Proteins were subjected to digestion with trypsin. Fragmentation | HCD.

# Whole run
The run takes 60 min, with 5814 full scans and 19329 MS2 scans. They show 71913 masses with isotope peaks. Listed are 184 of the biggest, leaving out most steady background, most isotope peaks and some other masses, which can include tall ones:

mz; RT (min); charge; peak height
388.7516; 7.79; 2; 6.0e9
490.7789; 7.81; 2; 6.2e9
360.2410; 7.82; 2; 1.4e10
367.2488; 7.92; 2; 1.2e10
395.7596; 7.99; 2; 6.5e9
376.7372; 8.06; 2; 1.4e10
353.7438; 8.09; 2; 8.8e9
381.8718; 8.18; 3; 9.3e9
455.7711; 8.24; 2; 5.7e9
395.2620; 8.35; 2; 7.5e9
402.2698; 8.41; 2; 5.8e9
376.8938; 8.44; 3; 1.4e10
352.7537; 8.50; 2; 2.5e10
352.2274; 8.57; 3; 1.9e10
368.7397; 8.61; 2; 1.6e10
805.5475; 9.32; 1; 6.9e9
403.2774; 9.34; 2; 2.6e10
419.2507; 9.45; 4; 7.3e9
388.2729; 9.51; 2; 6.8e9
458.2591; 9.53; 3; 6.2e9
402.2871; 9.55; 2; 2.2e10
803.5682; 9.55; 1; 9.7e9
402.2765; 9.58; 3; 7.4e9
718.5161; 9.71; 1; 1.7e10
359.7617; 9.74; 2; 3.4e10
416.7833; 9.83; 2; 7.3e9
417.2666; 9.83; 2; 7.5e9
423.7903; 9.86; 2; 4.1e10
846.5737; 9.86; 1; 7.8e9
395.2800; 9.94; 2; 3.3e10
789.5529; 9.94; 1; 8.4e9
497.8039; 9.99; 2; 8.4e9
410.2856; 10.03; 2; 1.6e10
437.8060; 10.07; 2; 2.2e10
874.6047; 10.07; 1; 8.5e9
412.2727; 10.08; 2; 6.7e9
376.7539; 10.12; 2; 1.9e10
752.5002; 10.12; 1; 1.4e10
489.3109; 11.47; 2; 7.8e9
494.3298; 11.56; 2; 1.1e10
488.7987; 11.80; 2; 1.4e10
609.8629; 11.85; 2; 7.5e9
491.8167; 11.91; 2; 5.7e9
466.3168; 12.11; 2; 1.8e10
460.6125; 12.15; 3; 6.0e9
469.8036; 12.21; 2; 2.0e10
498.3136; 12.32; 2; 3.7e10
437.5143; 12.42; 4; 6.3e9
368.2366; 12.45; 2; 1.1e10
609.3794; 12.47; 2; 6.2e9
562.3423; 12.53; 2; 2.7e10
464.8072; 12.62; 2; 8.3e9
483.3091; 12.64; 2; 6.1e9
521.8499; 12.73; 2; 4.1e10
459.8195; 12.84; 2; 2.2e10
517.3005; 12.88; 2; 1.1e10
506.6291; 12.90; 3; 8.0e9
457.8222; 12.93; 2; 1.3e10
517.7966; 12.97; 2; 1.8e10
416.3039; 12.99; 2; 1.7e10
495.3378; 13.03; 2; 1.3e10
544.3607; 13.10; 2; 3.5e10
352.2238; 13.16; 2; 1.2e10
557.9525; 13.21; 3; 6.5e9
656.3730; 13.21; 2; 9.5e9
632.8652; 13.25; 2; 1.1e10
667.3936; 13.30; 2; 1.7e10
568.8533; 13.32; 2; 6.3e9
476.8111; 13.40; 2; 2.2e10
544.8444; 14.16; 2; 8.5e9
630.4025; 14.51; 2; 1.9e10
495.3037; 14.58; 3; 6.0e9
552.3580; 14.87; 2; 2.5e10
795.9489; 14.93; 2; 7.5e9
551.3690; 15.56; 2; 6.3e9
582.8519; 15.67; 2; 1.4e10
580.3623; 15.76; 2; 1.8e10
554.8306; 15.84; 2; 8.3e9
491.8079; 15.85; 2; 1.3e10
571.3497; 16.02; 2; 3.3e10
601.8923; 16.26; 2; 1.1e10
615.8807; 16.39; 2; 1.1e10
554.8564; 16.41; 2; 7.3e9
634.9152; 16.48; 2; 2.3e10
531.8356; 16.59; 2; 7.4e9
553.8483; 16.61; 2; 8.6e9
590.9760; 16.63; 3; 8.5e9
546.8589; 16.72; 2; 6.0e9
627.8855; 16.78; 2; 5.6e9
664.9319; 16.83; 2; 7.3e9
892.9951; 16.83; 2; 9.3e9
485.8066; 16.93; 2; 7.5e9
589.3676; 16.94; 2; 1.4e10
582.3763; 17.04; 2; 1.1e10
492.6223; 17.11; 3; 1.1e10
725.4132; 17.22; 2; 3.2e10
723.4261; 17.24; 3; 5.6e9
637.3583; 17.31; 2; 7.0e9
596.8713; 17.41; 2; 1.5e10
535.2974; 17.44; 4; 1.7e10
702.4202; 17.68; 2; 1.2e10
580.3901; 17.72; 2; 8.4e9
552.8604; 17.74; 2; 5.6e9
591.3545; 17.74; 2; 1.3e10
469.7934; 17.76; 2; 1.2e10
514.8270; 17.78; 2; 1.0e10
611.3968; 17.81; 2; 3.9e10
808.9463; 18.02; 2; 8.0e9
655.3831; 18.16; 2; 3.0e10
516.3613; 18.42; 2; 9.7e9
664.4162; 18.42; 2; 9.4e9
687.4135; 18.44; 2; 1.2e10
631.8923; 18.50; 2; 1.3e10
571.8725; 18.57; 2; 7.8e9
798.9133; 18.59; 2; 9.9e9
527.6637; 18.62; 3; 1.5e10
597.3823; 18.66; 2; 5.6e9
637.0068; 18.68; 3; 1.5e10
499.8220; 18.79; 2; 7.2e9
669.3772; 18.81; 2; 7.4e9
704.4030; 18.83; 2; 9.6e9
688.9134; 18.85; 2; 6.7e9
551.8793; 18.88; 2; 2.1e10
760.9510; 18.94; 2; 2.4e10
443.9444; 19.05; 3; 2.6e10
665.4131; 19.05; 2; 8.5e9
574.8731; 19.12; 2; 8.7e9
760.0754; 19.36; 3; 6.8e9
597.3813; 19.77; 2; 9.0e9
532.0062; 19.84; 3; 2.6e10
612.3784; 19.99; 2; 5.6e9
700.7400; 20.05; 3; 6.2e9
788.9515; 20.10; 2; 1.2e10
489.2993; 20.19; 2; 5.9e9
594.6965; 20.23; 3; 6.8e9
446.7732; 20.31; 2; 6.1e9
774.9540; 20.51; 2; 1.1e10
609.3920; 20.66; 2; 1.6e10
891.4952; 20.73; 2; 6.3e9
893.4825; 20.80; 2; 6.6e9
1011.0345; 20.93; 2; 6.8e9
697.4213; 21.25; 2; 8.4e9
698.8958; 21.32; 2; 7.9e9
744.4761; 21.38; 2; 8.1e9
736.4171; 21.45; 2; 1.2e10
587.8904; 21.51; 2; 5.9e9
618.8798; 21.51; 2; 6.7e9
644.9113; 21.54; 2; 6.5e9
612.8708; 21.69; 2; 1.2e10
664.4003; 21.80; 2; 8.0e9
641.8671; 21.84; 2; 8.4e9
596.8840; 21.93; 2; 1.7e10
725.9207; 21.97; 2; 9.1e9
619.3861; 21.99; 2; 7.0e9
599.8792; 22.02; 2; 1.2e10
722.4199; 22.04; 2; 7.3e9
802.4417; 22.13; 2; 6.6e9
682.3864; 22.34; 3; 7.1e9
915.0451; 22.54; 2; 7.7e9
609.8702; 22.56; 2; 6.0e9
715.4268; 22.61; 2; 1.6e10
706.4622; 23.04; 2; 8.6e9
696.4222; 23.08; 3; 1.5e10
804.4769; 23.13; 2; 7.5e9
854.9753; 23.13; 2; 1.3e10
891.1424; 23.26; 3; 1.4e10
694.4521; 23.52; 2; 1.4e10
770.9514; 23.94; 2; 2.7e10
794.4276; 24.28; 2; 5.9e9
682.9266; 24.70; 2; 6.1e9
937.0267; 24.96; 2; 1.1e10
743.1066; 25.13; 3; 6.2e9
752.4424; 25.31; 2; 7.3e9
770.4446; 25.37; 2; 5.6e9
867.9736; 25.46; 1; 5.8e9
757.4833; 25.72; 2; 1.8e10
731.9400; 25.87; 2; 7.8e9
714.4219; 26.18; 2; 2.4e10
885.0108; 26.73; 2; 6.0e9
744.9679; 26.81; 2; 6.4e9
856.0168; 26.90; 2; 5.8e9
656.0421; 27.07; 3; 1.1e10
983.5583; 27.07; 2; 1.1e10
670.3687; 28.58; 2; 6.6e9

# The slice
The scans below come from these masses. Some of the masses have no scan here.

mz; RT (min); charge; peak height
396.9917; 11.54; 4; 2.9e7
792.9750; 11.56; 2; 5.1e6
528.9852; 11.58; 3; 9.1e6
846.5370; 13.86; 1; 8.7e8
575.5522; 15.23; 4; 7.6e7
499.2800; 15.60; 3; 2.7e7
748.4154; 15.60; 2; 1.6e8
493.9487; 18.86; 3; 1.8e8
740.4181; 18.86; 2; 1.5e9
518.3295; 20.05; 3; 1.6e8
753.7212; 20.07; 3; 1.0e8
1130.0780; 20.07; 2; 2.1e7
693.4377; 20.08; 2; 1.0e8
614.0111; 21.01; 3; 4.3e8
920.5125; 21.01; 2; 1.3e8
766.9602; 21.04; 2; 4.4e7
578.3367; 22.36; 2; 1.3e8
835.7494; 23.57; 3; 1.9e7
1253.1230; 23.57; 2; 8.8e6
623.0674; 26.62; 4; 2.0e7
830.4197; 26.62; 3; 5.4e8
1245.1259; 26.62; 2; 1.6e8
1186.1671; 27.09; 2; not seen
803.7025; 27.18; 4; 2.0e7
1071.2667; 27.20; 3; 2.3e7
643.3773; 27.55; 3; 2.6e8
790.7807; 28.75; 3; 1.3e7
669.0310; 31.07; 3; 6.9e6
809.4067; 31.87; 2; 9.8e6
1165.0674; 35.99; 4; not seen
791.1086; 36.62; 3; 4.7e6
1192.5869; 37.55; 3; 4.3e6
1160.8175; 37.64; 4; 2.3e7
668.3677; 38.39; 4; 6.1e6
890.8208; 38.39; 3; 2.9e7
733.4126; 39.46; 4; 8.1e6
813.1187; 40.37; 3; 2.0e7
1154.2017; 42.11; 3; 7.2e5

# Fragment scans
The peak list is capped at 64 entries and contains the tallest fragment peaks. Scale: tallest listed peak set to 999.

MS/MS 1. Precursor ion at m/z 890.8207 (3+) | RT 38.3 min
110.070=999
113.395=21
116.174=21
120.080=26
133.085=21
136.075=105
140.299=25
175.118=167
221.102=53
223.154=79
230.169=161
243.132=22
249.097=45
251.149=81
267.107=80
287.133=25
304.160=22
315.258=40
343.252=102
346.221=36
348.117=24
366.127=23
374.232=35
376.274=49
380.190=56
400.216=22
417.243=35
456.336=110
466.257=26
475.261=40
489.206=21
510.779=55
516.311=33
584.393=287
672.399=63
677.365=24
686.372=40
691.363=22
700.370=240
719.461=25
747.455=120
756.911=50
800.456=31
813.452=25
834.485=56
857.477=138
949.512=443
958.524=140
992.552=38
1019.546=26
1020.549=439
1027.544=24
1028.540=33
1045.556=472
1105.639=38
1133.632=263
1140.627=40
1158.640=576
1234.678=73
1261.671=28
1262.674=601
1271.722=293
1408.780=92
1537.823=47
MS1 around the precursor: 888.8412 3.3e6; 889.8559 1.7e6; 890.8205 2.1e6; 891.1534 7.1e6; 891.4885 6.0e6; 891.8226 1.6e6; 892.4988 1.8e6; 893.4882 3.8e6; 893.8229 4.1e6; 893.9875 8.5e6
Fragment annotation:
- 175.118: y1
- 304.160: y2
- 417.243: y3
- 516.311: y4
- 672.399: y6
- 800.456: y7
- 857.477: y8
- 958.524: y9
- 1045.556: y10
- 1158.640: y11
- 1271.722: y12
- 1408.780: y13
- 1537.823: y14
- 343.252: b1
- 456.336: b2
- 584.393: b3
- 747.455: b4
- 834.485: b5
- 949.512: b6
- 1020.549: b7
- 1133.632: b8
- 1262.674: b9
- 700.370: b10(2+)
- 756.911: b11(2+)
- 813.452: b12(2+)
- 1028.540: b17(2+)
- 287.133: y2-17
- 400.216: y3-17
- 1027.544: y10-18
- 1140.627: y11-18
- 691.363: b10-18(2+)
- 315.258: a1
- 719.461: a4
- 992.552: a7
- 1105.639: a8
- 1234.678: a9
- 223.154: internal-HL-28
- 243.132: internal-LE
- 249.097: internal-EH-18
- 251.149: internal-HL
- 267.107: internal-EH
- 348.117: internal-YSD-18
- 366.127: internal-YSD
- 380.190: internal-LEH
- 110.070: immonium H
- 136.075: immonium Y
- 230.169: intact tag
Possible identities:
#1 (+229.16)-LLQYSDALEHLLSTGQGVVLER, probability 99%

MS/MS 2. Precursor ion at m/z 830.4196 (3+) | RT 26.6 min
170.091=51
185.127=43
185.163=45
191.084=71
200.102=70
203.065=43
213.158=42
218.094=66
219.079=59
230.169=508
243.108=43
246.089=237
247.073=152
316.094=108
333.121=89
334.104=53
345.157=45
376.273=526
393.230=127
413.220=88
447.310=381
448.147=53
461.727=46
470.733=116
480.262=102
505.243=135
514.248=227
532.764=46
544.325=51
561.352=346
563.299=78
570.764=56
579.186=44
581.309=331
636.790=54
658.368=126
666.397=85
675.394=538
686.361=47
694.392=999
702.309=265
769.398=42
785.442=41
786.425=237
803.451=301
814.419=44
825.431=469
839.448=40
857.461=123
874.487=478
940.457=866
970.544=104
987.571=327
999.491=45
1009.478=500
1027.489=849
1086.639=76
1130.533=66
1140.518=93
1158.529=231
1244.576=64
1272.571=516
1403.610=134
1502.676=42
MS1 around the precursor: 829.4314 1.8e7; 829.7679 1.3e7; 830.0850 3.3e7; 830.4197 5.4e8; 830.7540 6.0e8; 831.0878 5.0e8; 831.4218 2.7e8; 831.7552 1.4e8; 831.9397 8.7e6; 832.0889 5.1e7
Fragment annotation:
- 376.273: y1
- 447.310: y2
- 561.352: y3
- 675.394: y4
- 803.451: y5
- 874.487: y6
- 987.571: y7
- 1086.639: y8
- 393.230: b1
- 480.262: b2
- 581.309: b3
- 694.392: b4
- 825.431: b5
- 940.457: b6
- 1027.489: b7
- 1158.529: b8
- 1272.571: b9
- 1403.610: b10
- 1502.676: b11
- 544.325: y3-17
- 658.368: y4-17
- 786.425: y5-17
- 857.461: y6-17
- 970.544: y7-17
- 563.299: b3-18
- 1009.478: b7-18
- 1140.518: b8-18
- 666.397: a4
- 999.491: a7
- 1130.533: a8
- 1244.576: a9
- 185.127: internal-LA
- 185.163: internal-VL-28
- 191.084: internal-SM-28
- 200.102: internal-AQ
- 203.065: internal-DS
- 213.158: internal-VL
- 218.094: internal-MN-28
- 219.079: internal-SM
- 243.108: internal-QN
- 246.089: internal-MN
- 247.073: internal-MD
- 316.094: internal-MDS-18
- 333.121: internal-SMN
- 334.104: internal-MDS
- 345.157: internal-NMV
- 448.147: internal-DSMN
- 230.169: intact tag
Possible identities:
#1 (+229.16)-YSTLMDSMNMVLAQNNAK(+229.16), probability 99%

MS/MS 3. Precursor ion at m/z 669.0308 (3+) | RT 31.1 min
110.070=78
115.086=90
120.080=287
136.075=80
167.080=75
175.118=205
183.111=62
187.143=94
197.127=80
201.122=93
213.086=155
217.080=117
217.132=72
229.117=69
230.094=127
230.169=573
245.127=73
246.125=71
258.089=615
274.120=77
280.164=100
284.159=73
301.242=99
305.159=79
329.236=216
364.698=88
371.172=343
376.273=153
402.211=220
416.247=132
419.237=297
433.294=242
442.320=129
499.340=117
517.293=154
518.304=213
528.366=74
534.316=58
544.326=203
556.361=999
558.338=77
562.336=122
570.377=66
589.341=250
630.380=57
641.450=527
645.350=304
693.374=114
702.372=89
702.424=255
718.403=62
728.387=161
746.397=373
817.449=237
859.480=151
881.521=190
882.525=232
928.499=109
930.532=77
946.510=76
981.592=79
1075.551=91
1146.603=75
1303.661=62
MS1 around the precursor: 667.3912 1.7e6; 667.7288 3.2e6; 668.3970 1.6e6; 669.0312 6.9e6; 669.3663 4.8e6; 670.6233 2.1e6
Fragment annotation:
- 175.118: y1
- 419.237: y3
- 518.304: y4
- 589.341: y5
- 702.424: y6
- 817.449: y7
- 930.532: y8
- 1146.603: y10
- 416.247: b1
- 517.293: b2
- 645.350: b3
- 746.397: b4
- 859.480: b5
- 946.510: b6
- 1075.551: b7
- 1303.661: b9
- 305.159: y2-17
- 402.211: y3-17
- 728.387: b4-18
- 928.499: b6-18
- 718.403: a4
- 120.080: immonium F
- 230.169: intact tag
Possible identities:
#1 (+229.16)-WTQTLSELDLAVPFR, probability 99%

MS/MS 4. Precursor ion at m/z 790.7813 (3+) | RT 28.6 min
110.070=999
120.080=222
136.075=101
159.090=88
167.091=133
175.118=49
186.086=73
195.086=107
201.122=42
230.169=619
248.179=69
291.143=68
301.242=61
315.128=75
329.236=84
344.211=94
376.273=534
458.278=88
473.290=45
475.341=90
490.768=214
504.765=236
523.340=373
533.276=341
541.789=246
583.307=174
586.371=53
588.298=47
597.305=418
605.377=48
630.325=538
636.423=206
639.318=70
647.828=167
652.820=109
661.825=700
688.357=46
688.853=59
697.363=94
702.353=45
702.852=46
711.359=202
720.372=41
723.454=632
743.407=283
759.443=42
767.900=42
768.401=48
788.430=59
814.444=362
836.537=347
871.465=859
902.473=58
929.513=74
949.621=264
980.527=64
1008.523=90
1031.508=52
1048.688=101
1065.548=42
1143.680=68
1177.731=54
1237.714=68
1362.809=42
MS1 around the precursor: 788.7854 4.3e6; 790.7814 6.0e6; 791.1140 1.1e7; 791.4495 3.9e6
Fragment annotation:
- 376.273: y1
- 523.340: y2
- 636.423: y3
- 723.454: y4
- 836.537: y5
- 949.621: y6
- 1048.688: y7
- 1177.731: y8
- 1362.809: y10
- 329.236: b1
- 458.278: b2
- 630.325: b4
- 743.407: b5
- 814.444: b6
- 871.465: b7
- 1008.523: b8
- 504.765: b8(2+)
- 1065.548: b9
- 533.276: b9(2+)
- 597.305: b10(2+)
- 661.825: b11(2+)
- 711.359: b12(2+)
- 767.900: b13(2+)
- 588.298: b10-18(2+)
- 652.820: b11-18(2+)
- 702.353: b12-18(2+)
- 702.852: b12-17(2+)
- 301.242: a1
- 980.527: a8
- 167.091: internal-GH-28
- 186.086: internal-GQ
- 195.086: internal-GH
- 201.122: internal-IS
- 315.128: internal-GQE
- 110.070: immonium H
- 120.080: immonium F
- 230.169: intact tag
- 768.401: b13(2+) iso1
Possible identities:
#1 (+229.16)-VEGDLAGHGQEVLISLFK(+229.16), probability 99%

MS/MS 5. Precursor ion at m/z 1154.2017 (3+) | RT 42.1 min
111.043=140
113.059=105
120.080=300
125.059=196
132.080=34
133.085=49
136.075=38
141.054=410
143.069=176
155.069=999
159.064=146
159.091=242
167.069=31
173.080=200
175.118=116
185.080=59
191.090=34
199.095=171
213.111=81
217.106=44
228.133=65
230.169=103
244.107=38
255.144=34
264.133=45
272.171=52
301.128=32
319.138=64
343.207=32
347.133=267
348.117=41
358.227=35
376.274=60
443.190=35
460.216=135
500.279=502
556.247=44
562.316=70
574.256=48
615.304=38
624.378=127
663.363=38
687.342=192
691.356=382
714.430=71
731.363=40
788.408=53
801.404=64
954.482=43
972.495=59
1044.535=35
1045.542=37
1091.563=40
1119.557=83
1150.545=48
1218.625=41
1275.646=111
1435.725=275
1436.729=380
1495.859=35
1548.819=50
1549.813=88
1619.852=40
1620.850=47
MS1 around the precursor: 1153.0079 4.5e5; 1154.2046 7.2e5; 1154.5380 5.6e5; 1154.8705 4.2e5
Fragment annotation:
- 175.118: y1
- 500.279: y4
- 615.304: y5
- 801.404: y7
- 1150.545: y9
- 358.227: b1
- 562.316: b3
- 691.356: b4
- 788.408: b5
- 972.495: b7
- 1119.557: b8
- 1218.625: b9
- 1275.646: b10
- 954.482: b7-18
- 663.363: a4
- 1091.563: a8
- 120.080: immonium F
- 136.075: immonium Y
- 159.091: immonium W
- 230.169: intact tag
Possible identities:
#1 (+229.16)-QGFEPPSFVGWFLGWDDDYWSVDPLDR at M+1, probability 99%

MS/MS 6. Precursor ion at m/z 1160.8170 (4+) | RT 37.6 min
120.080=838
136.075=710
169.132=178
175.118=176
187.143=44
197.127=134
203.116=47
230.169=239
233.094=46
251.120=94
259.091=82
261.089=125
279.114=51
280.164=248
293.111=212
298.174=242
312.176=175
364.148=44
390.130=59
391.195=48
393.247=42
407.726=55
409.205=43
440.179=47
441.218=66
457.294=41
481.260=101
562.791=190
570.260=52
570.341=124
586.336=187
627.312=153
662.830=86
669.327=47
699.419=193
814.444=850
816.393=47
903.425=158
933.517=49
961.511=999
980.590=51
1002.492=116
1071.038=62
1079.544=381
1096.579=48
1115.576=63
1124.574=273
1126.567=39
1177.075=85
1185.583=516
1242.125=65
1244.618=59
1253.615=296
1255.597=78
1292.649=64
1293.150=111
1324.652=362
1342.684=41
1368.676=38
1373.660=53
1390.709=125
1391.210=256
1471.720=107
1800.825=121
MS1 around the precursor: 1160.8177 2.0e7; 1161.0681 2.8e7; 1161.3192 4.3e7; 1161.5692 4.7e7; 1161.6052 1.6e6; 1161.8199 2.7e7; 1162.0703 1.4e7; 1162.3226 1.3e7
Fragment annotation:
- 175.118: y1
- 312.176: y2
- 441.218: y3
- 570.260: y4
- 669.327: y5
- 816.393: y6
- 903.425: y7
- 1002.492: y8
- 1115.576: y9
- 1244.618: y10
- 1373.660: y11
- 1800.825: y15
- 1079.544: y16(2+)
- 1185.583: y18(2+)
- 1242.125: y19(2+)
- 1292.649: y20(2+)
- 1390.709: y22(2+)
- 457.294: b2
- 586.336: b3
- 699.419: b4
- 814.444: b5
- 961.511: b6
- 1124.574: b7
- 1253.615: b8
- 1324.652: b9
- 1471.720: b10
- 1071.038: y16-17(2+)
- 1177.075: y18-17(2+)
- 933.517: a6
- 1096.579: a7
- 169.132: internal-PV-28
- 197.127: internal-PV
- 233.094: internal-ME-28
- 251.120: internal-FM-28
- 259.091: internal-EE
- 261.089: internal-ME
- 279.114: internal-FM
- 280.164: internal-PVT-18
- 293.111: internal-YE
- 298.174: internal-PVT
- 364.148: internal-YEA
- 390.130: internal-MEE
- 440.179: internal-FYE
- 570.341: internal-PDK(+229.16)
- 120.080: immonium F
- 136.075: immonium Y
- 230.169: intact tag
- 1293.150: y20(2+) iso1
- 1391.210: y22(2+) iso1
Possible identities:
#1 (+229.16)-LNEIDFYEAFMEEPVTIPDK(+229.16)PNSEEEIVSFVEEHR, probability 99%

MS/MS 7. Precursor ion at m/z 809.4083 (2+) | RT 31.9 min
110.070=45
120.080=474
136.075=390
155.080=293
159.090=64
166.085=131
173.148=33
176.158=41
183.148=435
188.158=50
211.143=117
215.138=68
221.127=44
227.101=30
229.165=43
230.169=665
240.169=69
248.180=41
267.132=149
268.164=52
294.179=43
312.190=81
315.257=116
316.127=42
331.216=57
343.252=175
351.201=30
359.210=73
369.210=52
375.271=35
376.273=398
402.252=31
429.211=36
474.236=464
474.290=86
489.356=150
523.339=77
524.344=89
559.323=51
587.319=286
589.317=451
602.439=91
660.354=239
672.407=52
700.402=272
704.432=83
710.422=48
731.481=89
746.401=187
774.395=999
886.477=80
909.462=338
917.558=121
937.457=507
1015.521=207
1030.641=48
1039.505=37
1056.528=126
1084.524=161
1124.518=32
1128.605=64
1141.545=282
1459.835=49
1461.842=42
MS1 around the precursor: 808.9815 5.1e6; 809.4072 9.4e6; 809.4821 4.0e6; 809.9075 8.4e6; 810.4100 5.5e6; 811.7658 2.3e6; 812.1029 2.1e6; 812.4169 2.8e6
Fragment annotation:
- 166.085: y1
- 267.132: y2
- 343.252: b1
- 474.290: b2
- 589.317: b3
- 660.354: b4
- 774.395: b5
- 937.457: b6
- 1084.524: b7
- 1141.545: b8
- 1124.518: b8-17
- 315.257: a1
- 746.401: a5
- 909.462: a6
- 1056.528: a7
- 155.080: internal-GP
- 183.148: internal-PI-28
- 211.143: internal-PI
- 215.138: internal-IT
- 268.164: internal-GPI
- 294.179: internal-PIT-18
- 312.190: internal-PIT
- 369.210: internal-GPIT
- 120.080: immonium F
- 136.075: immonium Y
- 230.169: intact tag
Possible identities:
#1 (+229.16)-IMDANYFGPITF, probability 99%

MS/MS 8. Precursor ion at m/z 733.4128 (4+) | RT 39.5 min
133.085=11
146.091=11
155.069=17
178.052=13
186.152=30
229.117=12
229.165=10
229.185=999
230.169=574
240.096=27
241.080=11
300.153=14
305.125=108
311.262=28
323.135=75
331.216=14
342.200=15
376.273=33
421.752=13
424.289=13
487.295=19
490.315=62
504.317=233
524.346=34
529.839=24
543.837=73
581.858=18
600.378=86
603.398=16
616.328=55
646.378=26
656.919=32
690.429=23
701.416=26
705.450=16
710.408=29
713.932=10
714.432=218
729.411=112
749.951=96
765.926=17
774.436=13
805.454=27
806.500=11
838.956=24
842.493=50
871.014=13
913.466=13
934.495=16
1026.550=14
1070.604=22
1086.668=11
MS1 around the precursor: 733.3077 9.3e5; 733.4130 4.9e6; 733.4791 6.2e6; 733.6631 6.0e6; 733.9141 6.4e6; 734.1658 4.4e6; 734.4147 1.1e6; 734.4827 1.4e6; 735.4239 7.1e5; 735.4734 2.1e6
Fragment annotation:
- 376.273: y1
- 490.315: y2
- 603.398: y3
- 690.429: y4
- 805.454: y5
- 934.495: y6
- 487.295: b5(2+)
- 1086.668: b6
- 543.837: b6(2+)
- 600.378: b7(2+)
- 656.919: b8(2+)
- 714.432: b9(2+)
- 749.951: b10(2+)
- 806.500: b11(2+)
- 871.014: b12(2+)
- 300.153: internal-LDA
- 342.200: internal-ILD
- 230.169: intact tag
Possible identities:
#1 (+229.16)-K(+229.16)TPMGIILDALEQQEDSINK(+229.16), probability 99%

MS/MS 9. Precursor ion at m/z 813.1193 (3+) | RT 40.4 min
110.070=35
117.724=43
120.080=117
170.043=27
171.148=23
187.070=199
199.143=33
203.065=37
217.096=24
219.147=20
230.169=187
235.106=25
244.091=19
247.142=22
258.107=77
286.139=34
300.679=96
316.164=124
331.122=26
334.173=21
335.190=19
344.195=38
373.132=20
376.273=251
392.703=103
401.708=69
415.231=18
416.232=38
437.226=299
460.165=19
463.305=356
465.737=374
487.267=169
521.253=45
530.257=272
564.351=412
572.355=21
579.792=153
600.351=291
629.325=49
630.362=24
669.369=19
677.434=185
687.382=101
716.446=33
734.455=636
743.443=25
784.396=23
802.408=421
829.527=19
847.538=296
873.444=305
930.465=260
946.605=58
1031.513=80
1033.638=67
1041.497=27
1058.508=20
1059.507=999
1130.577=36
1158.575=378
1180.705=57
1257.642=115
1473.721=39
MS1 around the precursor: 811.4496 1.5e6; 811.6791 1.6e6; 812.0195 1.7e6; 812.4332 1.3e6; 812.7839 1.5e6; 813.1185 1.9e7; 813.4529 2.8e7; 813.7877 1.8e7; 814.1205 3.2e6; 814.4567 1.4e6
Fragment annotation:
- 376.273: y1
- 463.305: y2
- 564.351: y3
- 677.434: y4
- 734.455: y5
- 847.538: y6
- 946.605: y7
- 1033.638: y8
- 1180.705: y9
- 416.232: b2
- 487.267: b3
- 600.351: b4
- 687.382: b5
- 802.408: b6
- 873.444: b7
- 930.465: b8
- 1059.507: b9
- 1158.575: b10
- 1257.642: b11
- 716.446: y5-18
- 829.527: y6-18
- 669.369: b5-18
- 784.396: b6-18
- 1041.497: b9-18
- 1473.721: b13-18
- 572.355: a4
- 1031.513: a9
- 1130.577: a10
- 171.148: internal-VV-28
- 187.070: internal-DA
- 199.143: internal-VV
- 203.065: internal-SD
- 217.096: internal-FS-18
- 219.147: internal-VF-28
- 235.106: internal-FS
- 244.091: internal-DAG
- 247.142: internal-VF
- 258.107: internal-AGE
- 286.139: internal-GEV
- 316.164: internal-VFS-18
- 331.122: internal-SDAG
- 334.173: internal-VFS
- 373.132: internal-DAGE
- 120.080: immonium F
- 230.169: intact tag
Possible identities:
#1 (+229.16)-DAALSDAGEVVFSVLGLTSK(+229.16), probability 99%

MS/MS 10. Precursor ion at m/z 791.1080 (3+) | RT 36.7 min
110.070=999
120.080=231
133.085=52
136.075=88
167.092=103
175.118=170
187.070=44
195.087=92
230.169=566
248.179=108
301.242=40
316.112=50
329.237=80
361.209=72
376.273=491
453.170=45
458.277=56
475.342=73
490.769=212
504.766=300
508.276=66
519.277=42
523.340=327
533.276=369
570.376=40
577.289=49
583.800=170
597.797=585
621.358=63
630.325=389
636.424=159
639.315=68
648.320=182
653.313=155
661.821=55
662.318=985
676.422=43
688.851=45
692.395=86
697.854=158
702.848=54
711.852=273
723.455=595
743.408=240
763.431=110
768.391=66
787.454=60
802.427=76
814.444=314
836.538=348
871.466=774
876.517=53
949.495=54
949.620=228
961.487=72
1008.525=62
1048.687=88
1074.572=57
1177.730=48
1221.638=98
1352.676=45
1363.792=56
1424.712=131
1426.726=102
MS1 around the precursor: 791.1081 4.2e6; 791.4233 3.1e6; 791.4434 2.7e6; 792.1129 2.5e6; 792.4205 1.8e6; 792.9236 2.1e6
Against scan 4, this peptide measures about 0.98 Da heavier. Recurring here: that scan's y1, y2, y3, y4, y5, y6, y7 and y8. Moved by the same mass, divided by the ion's charge: scan 4's b10(2+) to 597.797, b11(2+) to 662.318, b12(2+) to 711.852, b13(2+) to 768.391, y10 to 1363.792.
Fragment annotation:
- 376.273: y1
- 523.340: y2
- 636.424: y3
- 723.455: y4
- 836.538: y5
- 949.620: y6
- 1048.687: y7
- 1177.730: y8
- 1363.792: y10
- 329.237: b1
- 458.277: b2
- 630.325: b4
- 743.408: b5
- 814.444: b6
- 871.466: b7
- 1008.525: b8
- 504.766: b8(2+)
- 533.276: b9(2+)
- 597.797: b10(2+)
- 662.318: b11(2+)
- 711.852: b12(2+)
- 768.391: b13(2+)
- 653.313: b11-18(2+)
- 702.848: b12-18(2+)
- 301.242: a1
- 167.092: internal-GH-28
- 187.070: internal-EG
- 195.087: internal-GH
- 316.112: internal-GQ(+0.98)E
- 453.170: internal-HGQ(+0.98)E
- 110.070: immonium H
- 120.080: immonium F
- 230.169: intact tag
Possible identities:
#1 (+229.16)-VEGDLAGHGQ(+0.98)EVLISLFK(+229.16), probability 99%

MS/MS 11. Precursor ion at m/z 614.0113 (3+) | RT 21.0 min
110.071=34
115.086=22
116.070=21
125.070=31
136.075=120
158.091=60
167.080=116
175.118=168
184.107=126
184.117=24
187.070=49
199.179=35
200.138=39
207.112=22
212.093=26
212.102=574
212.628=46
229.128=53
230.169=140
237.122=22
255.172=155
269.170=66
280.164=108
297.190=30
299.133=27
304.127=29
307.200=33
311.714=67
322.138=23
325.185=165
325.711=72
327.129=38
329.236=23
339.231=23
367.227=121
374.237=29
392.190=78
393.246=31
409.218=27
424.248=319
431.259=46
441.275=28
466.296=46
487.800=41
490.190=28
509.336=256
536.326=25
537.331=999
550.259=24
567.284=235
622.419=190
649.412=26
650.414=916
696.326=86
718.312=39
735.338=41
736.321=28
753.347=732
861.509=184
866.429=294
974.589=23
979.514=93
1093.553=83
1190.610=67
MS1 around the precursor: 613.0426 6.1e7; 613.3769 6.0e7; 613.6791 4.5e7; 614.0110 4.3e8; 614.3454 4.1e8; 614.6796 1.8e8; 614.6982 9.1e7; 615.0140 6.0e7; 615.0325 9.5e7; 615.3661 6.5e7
Fragment annotation:
- 175.118: y1
- 409.218: y3
- 567.284: y5
- 696.326: y6
- 753.347: y7
- 866.429: y8
- 979.514: y9
- 1093.553: y10
- 1190.610: y11
- 367.227: b1
- 184.117: b1(2+)
- 424.248: b2
- 212.628: b2(2+)
- 537.331: b3
- 269.170: b3(2+)
- 650.414: b4
- 325.711: b4(2+)
- 374.237: b5(2+)
- 861.509: b6
- 431.259: b6(2+)
- 974.589: b7
- 487.800: b7(2+)
- 158.091: y1-17
- 229.128: y2-17
- 392.190: y3-17
- 550.259: y5-17
- 735.338: y7-18
- 736.321: y7-17
- 339.231: a1
- 509.336: a3
- 622.419: a4
- 184.107: internal-PN-28
- 187.070: internal-GE
- 212.102: internal-PN
- 304.127: internal-GTY-18
- 322.138: internal-GTY
- 325.185: internal-IPN
- 110.071: immonium H
- 136.075: immonium Y
- 230.169: intact tag
Possible identities:
#1 (+229.16)-HGLIPNLLGEGTYAR, probability 99%

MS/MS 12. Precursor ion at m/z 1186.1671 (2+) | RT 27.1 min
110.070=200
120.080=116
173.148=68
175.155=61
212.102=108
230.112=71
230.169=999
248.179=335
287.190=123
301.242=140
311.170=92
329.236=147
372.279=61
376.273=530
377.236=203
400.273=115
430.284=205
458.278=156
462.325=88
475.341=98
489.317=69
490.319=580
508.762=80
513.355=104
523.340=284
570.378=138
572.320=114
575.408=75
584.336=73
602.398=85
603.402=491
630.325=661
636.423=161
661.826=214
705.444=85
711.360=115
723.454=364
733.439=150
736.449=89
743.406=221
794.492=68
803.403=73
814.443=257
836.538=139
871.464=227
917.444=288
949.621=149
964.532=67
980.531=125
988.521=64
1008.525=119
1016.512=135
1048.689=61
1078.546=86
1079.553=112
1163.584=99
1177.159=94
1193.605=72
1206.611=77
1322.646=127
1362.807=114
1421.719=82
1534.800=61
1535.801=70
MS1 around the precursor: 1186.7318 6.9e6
Fragment annotation:
- 376.273: y1
- 523.340: y2
- 636.423: y3
- 723.454: y4
- 836.538: y5
- 949.621: y6
- 1048.689: y7
- 1362.807: y10
- 329.236: b1
- 458.278: b2
- 630.325: b4
- 743.406: b5
- 814.443: b6
- 871.464: b7
- 1008.525: b8
- 1193.605: b10
- 1322.646: b11
- 661.826: b11(2+)
- 1421.719: b12
- 711.360: b12(2+)
- 1534.800: b13
- 705.444: y4-18
- 301.242: a1
- 430.284: a2
- 980.531: a8
- 1177.159: parent-17(2+)
- 110.070: immonium H
- 120.080: immonium F
- 230.169: intact tag
- 1535.801: b13 iso1
Possible identities:
#1 (+229.16)-VEGDLAGHGQEVLISLFK(+229.16) at M+1, probability 99%

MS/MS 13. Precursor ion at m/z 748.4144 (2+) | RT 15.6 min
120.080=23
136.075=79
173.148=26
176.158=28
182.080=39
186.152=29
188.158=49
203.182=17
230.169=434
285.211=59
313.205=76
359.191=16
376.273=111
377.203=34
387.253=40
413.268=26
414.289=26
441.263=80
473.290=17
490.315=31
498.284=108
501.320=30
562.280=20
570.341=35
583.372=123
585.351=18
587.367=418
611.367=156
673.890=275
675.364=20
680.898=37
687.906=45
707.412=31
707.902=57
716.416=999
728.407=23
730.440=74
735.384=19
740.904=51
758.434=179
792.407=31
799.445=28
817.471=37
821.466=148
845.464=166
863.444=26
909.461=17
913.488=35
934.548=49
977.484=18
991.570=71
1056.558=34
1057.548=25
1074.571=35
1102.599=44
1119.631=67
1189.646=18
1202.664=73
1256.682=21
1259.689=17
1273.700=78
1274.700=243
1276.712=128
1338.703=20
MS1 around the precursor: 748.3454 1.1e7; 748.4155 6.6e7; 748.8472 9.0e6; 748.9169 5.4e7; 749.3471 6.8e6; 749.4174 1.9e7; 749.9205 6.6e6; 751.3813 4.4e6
Fragment annotation:
- 376.273: y1
- 490.315: y2
- 587.367: y3
- 821.466: y5
- 934.548: y6
- 991.570: y7
- 1119.631: y8
- 377.203: b1
- 562.280: b3
- 675.364: b4
- 909.461: b6
- 473.290: y2-17
- 570.341: y3-17
- 1102.599: y8-17
- 441.263: b2-64
- 498.284: b3-64
- 611.367: b4-64
- 758.434: b5-64
- 845.464: b6-64
- 1056.558: b8-64
- 716.416: parent-64(2+)
- 120.080: immonium F
- 230.169: intact tag
Possible identities:
#1 (+229.16)-M(+15.99)QGLFSPNK(+229.16), probability 99%

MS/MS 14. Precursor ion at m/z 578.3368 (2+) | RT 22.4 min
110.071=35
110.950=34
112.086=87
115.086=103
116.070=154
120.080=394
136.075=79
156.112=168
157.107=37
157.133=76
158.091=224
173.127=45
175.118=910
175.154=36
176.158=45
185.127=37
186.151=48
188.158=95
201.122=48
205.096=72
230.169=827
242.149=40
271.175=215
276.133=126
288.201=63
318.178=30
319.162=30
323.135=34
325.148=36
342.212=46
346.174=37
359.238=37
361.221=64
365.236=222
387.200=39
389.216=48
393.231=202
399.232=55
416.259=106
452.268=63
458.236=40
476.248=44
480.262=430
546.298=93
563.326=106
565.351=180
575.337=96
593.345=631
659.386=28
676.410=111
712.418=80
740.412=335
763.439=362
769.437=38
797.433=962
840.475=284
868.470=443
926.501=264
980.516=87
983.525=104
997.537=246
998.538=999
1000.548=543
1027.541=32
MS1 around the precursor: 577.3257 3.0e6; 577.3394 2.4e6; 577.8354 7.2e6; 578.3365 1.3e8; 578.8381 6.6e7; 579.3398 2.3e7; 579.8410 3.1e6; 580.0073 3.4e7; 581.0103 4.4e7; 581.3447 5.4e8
Fragment annotation:
- 175.118: y1
- 288.201: y2
- 359.238: y3
- 416.259: y4
- 563.326: y5
- 676.410: y6
- 763.439: y7
- 393.231: b1
- 480.262: b2
- 593.345: b3
- 740.412: b4
- 797.433: b5
- 868.470: b6
- 157.107: y1-18
- 158.091: y1-17
- 271.175: y2-17
- 342.212: y3-17
- 399.232: y4-17
- 546.298: y5-17
- 659.386: y6-17
- 575.337: b3-18
- 365.236: a1
- 452.268: a2
- 565.351: a3
- 712.418: a4
- 769.437: a5
- 840.475: a6
- 157.133: internal-AL-28
- 173.127: internal-SL-28
- 185.127: internal-AL
- 201.122: internal-SL
- 205.096: internal-FG
- 242.149: internal-GAL
- 276.133: internal-FGA
- 318.178: internal-LFG
- 389.216: internal-LFGA
- 112.086: immonium R-17
- 120.080: immonium F
- 136.075: immonium Y
- 230.169: intact tag
Possible identities:
#1 (+229.16)-YSLFGALR, probability 99%

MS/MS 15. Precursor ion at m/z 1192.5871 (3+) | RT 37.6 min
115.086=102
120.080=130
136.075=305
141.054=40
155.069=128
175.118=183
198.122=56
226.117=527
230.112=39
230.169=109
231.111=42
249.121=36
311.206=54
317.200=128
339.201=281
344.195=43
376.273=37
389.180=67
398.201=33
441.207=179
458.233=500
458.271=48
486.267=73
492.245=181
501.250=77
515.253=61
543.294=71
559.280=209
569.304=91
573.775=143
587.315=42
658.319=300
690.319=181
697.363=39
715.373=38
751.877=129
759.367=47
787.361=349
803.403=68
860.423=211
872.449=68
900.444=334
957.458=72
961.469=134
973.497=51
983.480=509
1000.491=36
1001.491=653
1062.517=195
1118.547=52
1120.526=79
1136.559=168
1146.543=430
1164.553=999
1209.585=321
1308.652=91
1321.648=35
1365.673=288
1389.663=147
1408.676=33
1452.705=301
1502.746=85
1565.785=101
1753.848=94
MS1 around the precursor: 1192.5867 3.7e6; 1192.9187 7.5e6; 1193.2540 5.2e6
Fragment annotation:
- 175.118: y1
- 458.233: y4
- 559.280: y5
- 690.319: y6
- 803.403: y7
- 860.423: y8
- 961.469: y9
- 1062.517: y10
- 1209.585: y11
- 1308.652: y12
- 1365.673: y13
- 1452.705: y14
- 1565.785: y15
- 1753.848: y17
- 317.200: b1
- 543.294: b3
- 658.319: b4
- 787.361: b5
- 900.444: b6
- 1001.491: b7
- 1164.553: b8
- 1389.663: b10
- 1502.746: b11
- 441.207: y4-17
- 983.480: b7-18
- 1146.543: b8-18
- 759.367: a5
- 872.449: a6
- 973.497: a7
- 1136.559: a8
- 198.122: internal-PQ-28
- 226.117: internal-PQ
- 230.112: internal-TAG
- 231.111: internal-FT-18
- 249.121: internal-FT
- 339.201: internal-PQL
- 389.180: internal-YPQ
- 486.267: internal-PQLF
- 587.315: internal-PQLFT
- 120.080: immonium F
- 136.075: immonium Y
- 230.169: intact tag
Possible identities:
#1 (+229.16)-SPEDELTYPQLFTAGMLSGVFTTGIMTPGER at M+1, probability 99%

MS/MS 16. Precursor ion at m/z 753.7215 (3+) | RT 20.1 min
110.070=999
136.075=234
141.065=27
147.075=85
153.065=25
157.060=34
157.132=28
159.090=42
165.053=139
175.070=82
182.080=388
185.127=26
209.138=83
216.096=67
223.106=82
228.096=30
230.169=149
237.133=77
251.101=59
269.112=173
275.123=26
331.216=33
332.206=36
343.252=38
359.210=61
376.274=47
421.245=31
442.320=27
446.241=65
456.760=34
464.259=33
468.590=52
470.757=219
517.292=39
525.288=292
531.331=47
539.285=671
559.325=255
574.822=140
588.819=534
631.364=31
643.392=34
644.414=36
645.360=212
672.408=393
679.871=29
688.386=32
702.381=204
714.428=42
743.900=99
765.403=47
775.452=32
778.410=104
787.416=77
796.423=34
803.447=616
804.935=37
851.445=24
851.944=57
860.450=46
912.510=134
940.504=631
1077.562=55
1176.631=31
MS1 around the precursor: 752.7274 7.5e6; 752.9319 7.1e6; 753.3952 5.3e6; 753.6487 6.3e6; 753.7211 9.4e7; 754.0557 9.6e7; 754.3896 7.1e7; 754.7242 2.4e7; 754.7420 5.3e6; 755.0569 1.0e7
Fragment annotation:
- 182.080: y1
- 269.112: y2
- 359.210: b1
- 446.241: b2
- 559.325: b3
- 672.408: b4
- 803.447: b5
- 940.504: b6
- 470.757: b6(2+)
- 1077.562: b7
- 539.285: b7(2+)
- 1176.631: b8
- 588.819: b8(2+)
- 645.360: b9(2+)
- 702.381: b10(2+)
- 796.423: b12(2+)
- 860.450: b13(2+)
- 251.101: y2-18
- 743.900: b11-18(2+)
- 787.416: b12-18(2+)
- 851.445: b13-18(2+)
- 851.944: b13-17(2+)
- 331.216: a1
- 531.331: a3
- 644.414: a4
- 775.452: a5
- 912.510: a6
- 147.075: internal-SS-28
- 157.060: internal-SS-18
- 157.132: internal-LA-28
- 175.070: internal-SS
- 185.127: internal-LA
- 209.138: internal-HV-28
- 216.096: internal-NT
- 237.133: internal-HV
- 275.123: internal-HH
- 464.259: internal-HVLN
- 110.070: immonium H
- 136.075: immonium Y
- 230.169: intact tag
Possible identities:
#1 (+229.16)-ESLIMHHVLNTSQLASSY, probability 99%

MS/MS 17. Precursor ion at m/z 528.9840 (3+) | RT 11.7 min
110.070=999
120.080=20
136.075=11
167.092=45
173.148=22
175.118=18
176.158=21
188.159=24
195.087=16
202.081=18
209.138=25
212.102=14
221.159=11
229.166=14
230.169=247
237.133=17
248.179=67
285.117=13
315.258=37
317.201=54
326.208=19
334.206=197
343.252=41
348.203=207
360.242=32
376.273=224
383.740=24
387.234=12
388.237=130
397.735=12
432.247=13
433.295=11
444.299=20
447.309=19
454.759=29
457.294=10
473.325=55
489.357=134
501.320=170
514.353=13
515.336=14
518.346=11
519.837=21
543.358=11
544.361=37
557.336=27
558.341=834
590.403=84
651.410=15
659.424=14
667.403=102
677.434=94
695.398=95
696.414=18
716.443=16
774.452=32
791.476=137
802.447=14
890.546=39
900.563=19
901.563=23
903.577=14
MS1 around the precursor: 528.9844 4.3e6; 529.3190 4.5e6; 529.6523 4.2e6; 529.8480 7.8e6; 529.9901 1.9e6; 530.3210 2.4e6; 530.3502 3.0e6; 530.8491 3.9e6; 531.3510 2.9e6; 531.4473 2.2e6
Fragment annotation:
- 376.273: y1
- 489.357: y2
- 590.403: y3
- 677.434: y4
- 791.476: y5
- 890.546: y6
- 317.201: b1
- 388.237: b2
- 501.320: b3
- 558.341: b4
- 695.398: b5
- 348.203: b5(2+)
- 397.735: b6(2+)
- 454.759: b7(2+)
- 659.424: y4-18
- 774.452: y5-17
- 387.234: y5-18(2+)
- 360.242: a2
- 473.325: a3
- 667.403: a5
- 167.092: internal-GH-28
- 195.087: internal-GH
- 202.081: internal-NS
- 209.138: internal-HV-28
- 237.133: internal-HV
- 110.070: immonium H
- 230.169: intact tag
Possible identities:
#1 (+229.16)-SALGHVNSTIK(+229.16), probability 99%

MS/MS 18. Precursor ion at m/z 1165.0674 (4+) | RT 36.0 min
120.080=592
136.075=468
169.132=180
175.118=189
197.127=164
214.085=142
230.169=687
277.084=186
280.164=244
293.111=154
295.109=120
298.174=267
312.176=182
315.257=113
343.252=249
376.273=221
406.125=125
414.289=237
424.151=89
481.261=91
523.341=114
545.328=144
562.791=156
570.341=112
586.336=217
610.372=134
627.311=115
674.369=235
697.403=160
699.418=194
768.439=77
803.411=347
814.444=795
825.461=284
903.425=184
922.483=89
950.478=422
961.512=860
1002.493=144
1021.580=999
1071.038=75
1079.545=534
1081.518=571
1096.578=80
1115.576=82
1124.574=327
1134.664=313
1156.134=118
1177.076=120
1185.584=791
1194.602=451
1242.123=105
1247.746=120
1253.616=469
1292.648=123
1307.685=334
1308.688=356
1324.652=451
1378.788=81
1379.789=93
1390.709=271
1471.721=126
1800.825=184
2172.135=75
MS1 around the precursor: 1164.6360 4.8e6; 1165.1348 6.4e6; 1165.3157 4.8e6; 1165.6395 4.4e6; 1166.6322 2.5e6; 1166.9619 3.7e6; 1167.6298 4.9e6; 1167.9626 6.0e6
Fragment annotation:
- 175.118: y1
- 312.176: y2
- 903.425: y7
- 1002.493: y8
- 1115.576: y9
- 1800.825: y15
- 1079.545: y16(2+)
- 1185.584: y18(2+)
- 1242.123: y19(2+)
- 1292.648: y20(2+)
- 1390.709: y22(2+)
- 343.252: b1
- 586.336: b3
- 699.418: b4
- 814.444: b5
- 961.512: b6
- 1124.574: b7
- 1253.616: b8
- 1324.652: b9
- 1471.721: b10
- 1071.038: y16-17(2+)
- 1177.076: y18-17(2+)
- 315.257: a1
- 1096.578: a7
- 169.132: internal-PV-28
- 197.127: internal-PV
- 277.084: internal-M(+15.99)E
- 280.164: internal-PVT-18
- 293.111: internal-YE
- 295.109: internal-FM(+15.99)
- 298.174: internal-PVT
- 406.125: internal-M(+15.99)EE
- 424.151: internal-FM(+15.99)E
- 570.341: internal-PDK(+229.16)
- 120.080: immonium F
- 136.075: immonium Y
- 230.169: intact tag
Possible identities:
#1 (+229.16)-LNEIDFYEAFM(+15.99)EEPVTIPDK(+229.16)PNSEEEIVSFVEEHR at M+1, probability 95%

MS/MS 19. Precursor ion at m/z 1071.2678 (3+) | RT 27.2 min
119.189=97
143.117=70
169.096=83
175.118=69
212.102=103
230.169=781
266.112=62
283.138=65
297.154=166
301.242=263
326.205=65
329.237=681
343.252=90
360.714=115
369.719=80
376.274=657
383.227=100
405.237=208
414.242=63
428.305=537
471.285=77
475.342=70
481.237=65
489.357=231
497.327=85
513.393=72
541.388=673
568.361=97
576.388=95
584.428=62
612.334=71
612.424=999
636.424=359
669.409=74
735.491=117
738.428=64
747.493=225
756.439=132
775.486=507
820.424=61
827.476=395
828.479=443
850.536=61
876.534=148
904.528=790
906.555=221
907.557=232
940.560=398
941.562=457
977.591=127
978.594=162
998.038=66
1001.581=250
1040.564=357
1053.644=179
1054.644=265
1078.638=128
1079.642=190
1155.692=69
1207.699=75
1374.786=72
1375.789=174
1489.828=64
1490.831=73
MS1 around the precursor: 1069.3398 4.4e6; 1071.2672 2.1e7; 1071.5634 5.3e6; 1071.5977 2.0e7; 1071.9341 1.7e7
Fragment annotation:
- 376.274: y1
- 489.357: y2
- 636.424: y3
- 735.491: y4
- 906.555: y6
- 977.591: y7
- 1078.638: y8
- 1374.786: y11
- 329.237: b1
- 497.327: b3
- 568.361: b4
- 669.409: b5
- 756.439: b6
- 827.476: b7
- 940.560: b8
- 1053.644: b9
- 738.428: b6-18
- 301.242: a1
- 283.138: internal-NPA
- 297.154: internal-PAQ
- 230.169: intact tag
- 907.557: y6 iso1
- 941.562: b8 iso1
Possible identities:
#1 (+229.16)-VPAATSAIITNDGIGINPAQTAGNVFLK(+229.16), probability 99%

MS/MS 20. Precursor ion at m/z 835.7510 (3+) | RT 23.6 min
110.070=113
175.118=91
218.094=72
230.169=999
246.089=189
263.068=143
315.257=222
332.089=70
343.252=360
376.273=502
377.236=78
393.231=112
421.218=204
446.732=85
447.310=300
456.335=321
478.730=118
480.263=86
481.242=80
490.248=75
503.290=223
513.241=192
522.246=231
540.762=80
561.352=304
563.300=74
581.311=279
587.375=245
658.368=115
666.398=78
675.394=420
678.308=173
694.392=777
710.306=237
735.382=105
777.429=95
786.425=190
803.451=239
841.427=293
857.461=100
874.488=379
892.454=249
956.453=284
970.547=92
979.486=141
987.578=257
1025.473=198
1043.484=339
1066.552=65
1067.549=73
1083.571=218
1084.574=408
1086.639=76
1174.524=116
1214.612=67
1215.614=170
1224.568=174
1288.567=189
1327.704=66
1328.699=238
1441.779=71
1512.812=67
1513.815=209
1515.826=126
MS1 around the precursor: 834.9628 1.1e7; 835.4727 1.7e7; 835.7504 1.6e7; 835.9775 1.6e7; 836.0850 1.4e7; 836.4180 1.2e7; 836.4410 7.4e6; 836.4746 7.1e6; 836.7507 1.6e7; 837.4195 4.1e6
Compared with scan 2, this peptide measures about 15.99 Da heavier. The peaks in common include that scan's y1, y2, y3, y4, y5, y6, y7 and y8. Moved by the same mass: that scan's b5 to 841.427, b6 to 956.453, b7 to 1043.484, b8 to 1174.524, b9 to 1288.567.
Fragment annotation:
- 376.273: y1
- 447.310: y2
- 561.352: y3
- 675.394: y4
- 803.451: y5
- 874.488: y6
- 987.578: y7
- 1086.639: y8
- 393.231: b1
- 480.263: b2
- 581.311: b3
- 694.392: b4
- 841.427: b5
- 956.453: b6
- 1043.484: b7
- 1174.524: b8
- 1288.567: b9
- 658.368: y4-17
- 786.425: y5-17
- 857.461: y6-17
- 970.547: y7-17
- 563.300: b3-18
- 777.429: b5-64
- 892.454: b6-64
- 979.486: b7-64
- 1025.473: b7-18
- 1224.568: b9-64
- 666.398: a4
- 218.094: internal-MN-28
- 246.089: internal-MN
- 263.068: internal-M(+15.99)D
- 230.169: intact tag
Possible identities:
#1 (+229.16)-YSTLM(+15.99)DSMNMVLAQNNAK(+229.16), probability 99%

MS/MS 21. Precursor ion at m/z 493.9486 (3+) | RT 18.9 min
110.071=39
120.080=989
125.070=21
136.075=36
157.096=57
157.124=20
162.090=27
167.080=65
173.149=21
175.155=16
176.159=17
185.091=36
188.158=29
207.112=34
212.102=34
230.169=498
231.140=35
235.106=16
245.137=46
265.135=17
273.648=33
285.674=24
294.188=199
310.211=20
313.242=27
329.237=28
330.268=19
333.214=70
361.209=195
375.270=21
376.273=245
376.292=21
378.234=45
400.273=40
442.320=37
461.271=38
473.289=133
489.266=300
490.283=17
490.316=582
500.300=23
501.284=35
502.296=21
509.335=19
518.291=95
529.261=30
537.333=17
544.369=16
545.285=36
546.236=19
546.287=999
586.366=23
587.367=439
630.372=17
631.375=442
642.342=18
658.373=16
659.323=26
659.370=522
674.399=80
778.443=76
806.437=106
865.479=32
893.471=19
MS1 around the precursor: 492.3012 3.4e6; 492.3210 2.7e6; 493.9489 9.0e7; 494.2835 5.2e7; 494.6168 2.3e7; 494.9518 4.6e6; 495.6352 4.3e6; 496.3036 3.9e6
Compared with scan 13, the neutral mass is about 15.99 Da lighter. Recurring here: that scan's y1, y2 and y3. Shifted by that mass: scan 13's b1 to 361.209, b3 to 546.287, b4 to 659.370, b6 to 893.471.
Fragment annotation:
- 376.273: y1
- 490.316: y2
- 587.367: y3
- 294.188: y3(2+)
- 674.399: y4
- 361.209: b1
- 489.266: b2
- 546.287: b3
- 659.370: b4
- 806.437: b5
- 893.471: b6
- 473.289: y2-17
- 285.674: y3-17(2+)
- 529.261: b3-17
- 642.342: b4-17
- 333.214: a1
- 461.271: a2
- 518.291: a3
- 631.375: a4
- 778.443: a5
- 865.479: a6
- 157.096: internal-SP-28
- 167.080: internal-SP-18
- 185.091: internal-SP
- 207.112: internal-FS-28
- 212.102: internal-PN
- 235.106: internal-FS
- 120.080: immonium F
- 230.169: intact tag
Possible identities:
#1 (+229.16)-MQGLFSPNK(+229.16), probability 99%

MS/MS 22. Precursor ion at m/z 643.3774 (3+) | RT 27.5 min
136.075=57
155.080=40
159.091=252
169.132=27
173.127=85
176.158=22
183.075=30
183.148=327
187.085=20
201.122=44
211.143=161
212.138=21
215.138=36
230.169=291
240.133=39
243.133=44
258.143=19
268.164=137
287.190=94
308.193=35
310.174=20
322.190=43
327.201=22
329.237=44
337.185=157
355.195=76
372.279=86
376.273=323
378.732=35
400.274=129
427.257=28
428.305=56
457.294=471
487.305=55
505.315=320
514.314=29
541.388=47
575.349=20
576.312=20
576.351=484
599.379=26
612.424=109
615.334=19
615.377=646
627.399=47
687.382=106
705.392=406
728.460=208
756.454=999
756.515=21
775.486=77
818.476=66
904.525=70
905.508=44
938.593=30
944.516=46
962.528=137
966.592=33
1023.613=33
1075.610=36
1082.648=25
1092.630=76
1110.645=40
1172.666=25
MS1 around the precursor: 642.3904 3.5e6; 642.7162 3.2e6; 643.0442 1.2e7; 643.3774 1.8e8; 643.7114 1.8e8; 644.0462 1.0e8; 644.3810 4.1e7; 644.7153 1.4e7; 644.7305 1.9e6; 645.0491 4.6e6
Fragment annotation:
- 376.273: y1
- 505.315: y2
- 576.351: y3
- 705.392: y4
- 818.476: y5
- 905.508: y6
- 962.528: y7
- 1075.610: y8
- 1172.666: y9
- 287.190: b1
- 400.274: b2
- 457.294: b3
- 756.454: b5
- 966.592: b7
- 1023.613: b8
- 1110.645: b9
- 487.305: y2-18
- 687.382: y4-18
- 944.516: y7-18
- 1092.630: b9-18
- 372.279: a2
- 728.460: a5
- 938.593: a7
- 1082.648: a9
- 173.127: internal-SL-28
- 183.148: internal-LP-28
- 201.122: internal-SL
- 211.143: internal-LP
- 215.138: internal-LE-28
- 240.133: internal-LGS-18
- 243.133: internal-LE
- 258.143: internal-LGS
- 268.164: internal-PLG
- 355.195: internal-PLGS
- 159.091: immonium W
- 230.169: intact tag
Possible identities:
#1 (+229.16)-GIGWLPLGSLEAEK(+229.16), probability 99%

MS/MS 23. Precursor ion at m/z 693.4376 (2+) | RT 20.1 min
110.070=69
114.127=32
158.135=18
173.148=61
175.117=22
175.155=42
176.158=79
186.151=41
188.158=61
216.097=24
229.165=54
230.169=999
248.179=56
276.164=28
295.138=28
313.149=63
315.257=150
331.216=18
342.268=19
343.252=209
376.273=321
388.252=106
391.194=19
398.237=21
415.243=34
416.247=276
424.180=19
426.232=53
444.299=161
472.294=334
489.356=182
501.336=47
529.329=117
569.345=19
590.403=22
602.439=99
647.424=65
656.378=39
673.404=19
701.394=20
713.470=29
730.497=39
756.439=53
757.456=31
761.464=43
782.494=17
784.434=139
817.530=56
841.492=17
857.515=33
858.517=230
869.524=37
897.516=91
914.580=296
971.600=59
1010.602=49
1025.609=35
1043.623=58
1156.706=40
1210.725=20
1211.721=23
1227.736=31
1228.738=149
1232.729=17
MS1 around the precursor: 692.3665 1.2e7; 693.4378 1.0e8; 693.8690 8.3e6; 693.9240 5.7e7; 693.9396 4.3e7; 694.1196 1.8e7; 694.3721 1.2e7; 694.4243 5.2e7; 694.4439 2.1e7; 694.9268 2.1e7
Fragment annotation:
- 376.273: y1
- 489.356: y2
- 602.439: y3
- 730.497: y4
- 817.530: y5
- 914.580: y6
- 1043.623: y7
- 343.252: b1
- 472.294: b2
- 569.345: b3
- 656.378: b4
- 784.434: b5
- 897.516: b6
- 1010.602: b7
- 713.470: y4-17
- 1025.609: y7-18
- 315.257: a1
- 444.299: a2
- 756.439: a5
- 869.524: a6
- 216.097: internal-SQ
- 295.138: internal-PSQ-18
- 313.149: internal-PSQ
- 426.232: internal-PSQL
- 230.169: intact tag
Possible identities:
#1 (+229.16)-LEPSQLLK(+229.16), probability 99%

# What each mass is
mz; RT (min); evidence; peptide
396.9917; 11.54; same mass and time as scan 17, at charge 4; (+229.16)-SALGHVNSTIK(+229.16)
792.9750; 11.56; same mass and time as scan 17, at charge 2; (+229.16)-SALGHVNSTIK(+229.16)
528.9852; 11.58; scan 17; (+229.16)-SALGHVNSTIK(+229.16)
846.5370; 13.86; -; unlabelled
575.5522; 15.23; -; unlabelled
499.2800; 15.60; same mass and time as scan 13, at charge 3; (+229.16)-M(+15.99)QGLFSPNK(+229.16)
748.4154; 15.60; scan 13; (+229.16)-M(+15.99)QGLFSPNK(+229.16)
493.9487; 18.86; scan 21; (+229.16)-MQGLFSPNK(+229.16)
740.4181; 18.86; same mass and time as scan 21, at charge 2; (+229.16)-MQGLFSPNK(+229.16)
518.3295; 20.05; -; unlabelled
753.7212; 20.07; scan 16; (+229.16)-ESLIMHHVLNTSQLASSY
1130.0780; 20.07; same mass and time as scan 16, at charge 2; (+229.16)-ESLIMHHVLNTSQLASSY
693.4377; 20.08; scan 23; (+229.16)-LEPSQLLK(+229.16)
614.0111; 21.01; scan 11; (+229.16)-HGLIPNLLGEGTYAR
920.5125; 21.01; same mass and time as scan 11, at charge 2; (+229.16)-HGLIPNLLGEGTYAR
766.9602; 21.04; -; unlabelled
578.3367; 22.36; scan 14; (+229.16)-YSLFGALR
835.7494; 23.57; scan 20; (+229.16)-YSTLM(+15.99)DSMNMVLAQNNAK(+229.16)
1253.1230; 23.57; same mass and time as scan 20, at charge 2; (+229.16)-YSTLM(+15.99)DSMNMVLAQNNAK(+229.16)
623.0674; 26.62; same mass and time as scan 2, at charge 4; (+229.16)-YSTLMDSMNMVLAQNNAK(+229.16)
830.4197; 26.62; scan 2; (+229.16)-YSTLMDSMNMVLAQNNAK(+229.16)
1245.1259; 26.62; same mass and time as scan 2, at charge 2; (+229.16)-YSTLMDSMNMVLAQNNAK(+229.16)
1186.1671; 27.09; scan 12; (+229.16)-VEGDLAGHGQEVLISLFK(+229.16) at M+1
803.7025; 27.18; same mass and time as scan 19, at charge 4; (+229.16)-VPAATSAIITNDGIGINPAQTAGNVFLK(+229.16)
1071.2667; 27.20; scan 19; (+229.16)-VPAATSAIITNDGIGINPAQTAGNVFLK(+229.16)
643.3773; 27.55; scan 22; (+229.16)-GIGWLPLGSLEAEK(+229.16)
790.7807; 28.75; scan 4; (+229.16)-VEGDLAGHGQEVLISLFK(+229.16)
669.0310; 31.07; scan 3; (+229.16)-WTQTLSELDLAVPFR
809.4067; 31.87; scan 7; (+229.16)-IMDANYFGPITF
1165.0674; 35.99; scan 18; (+229.16)-LNEIDFYEAFM(+15.99)EEPVTIPDK(+229.16)PNSEEEIVSFVEEHR at M+1
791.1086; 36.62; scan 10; (+229.16)-VEGDLAGHGQ(+0.98)EVLISLFK(+229.16)
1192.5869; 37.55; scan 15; (+229.16)-SPEDELTYPQLFTAGMLSGVFTTGIMTPGER at M+1
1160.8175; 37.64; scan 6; (+229.16)-LNEIDFYEAFMEEPVTIPDK(+229.16)PNSEEEIVSFVEEHR
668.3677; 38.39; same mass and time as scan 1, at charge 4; (+229.16)-LLQYSDALEHLLSTGQGVVLER
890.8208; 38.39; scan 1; (+229.16)-LLQYSDALEHLLSTGQGVVLER
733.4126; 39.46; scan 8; (+229.16)-K(+229.16)TPMGIILDALEQQEDSINK(+229.16)
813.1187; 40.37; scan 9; (+229.16)-DAALSDAGEVVFSVLGLTSK(+229.16)
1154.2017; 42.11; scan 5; (+229.16)-QGFEPPSFVGWFLGWDDDYWSVDPLDR at M+1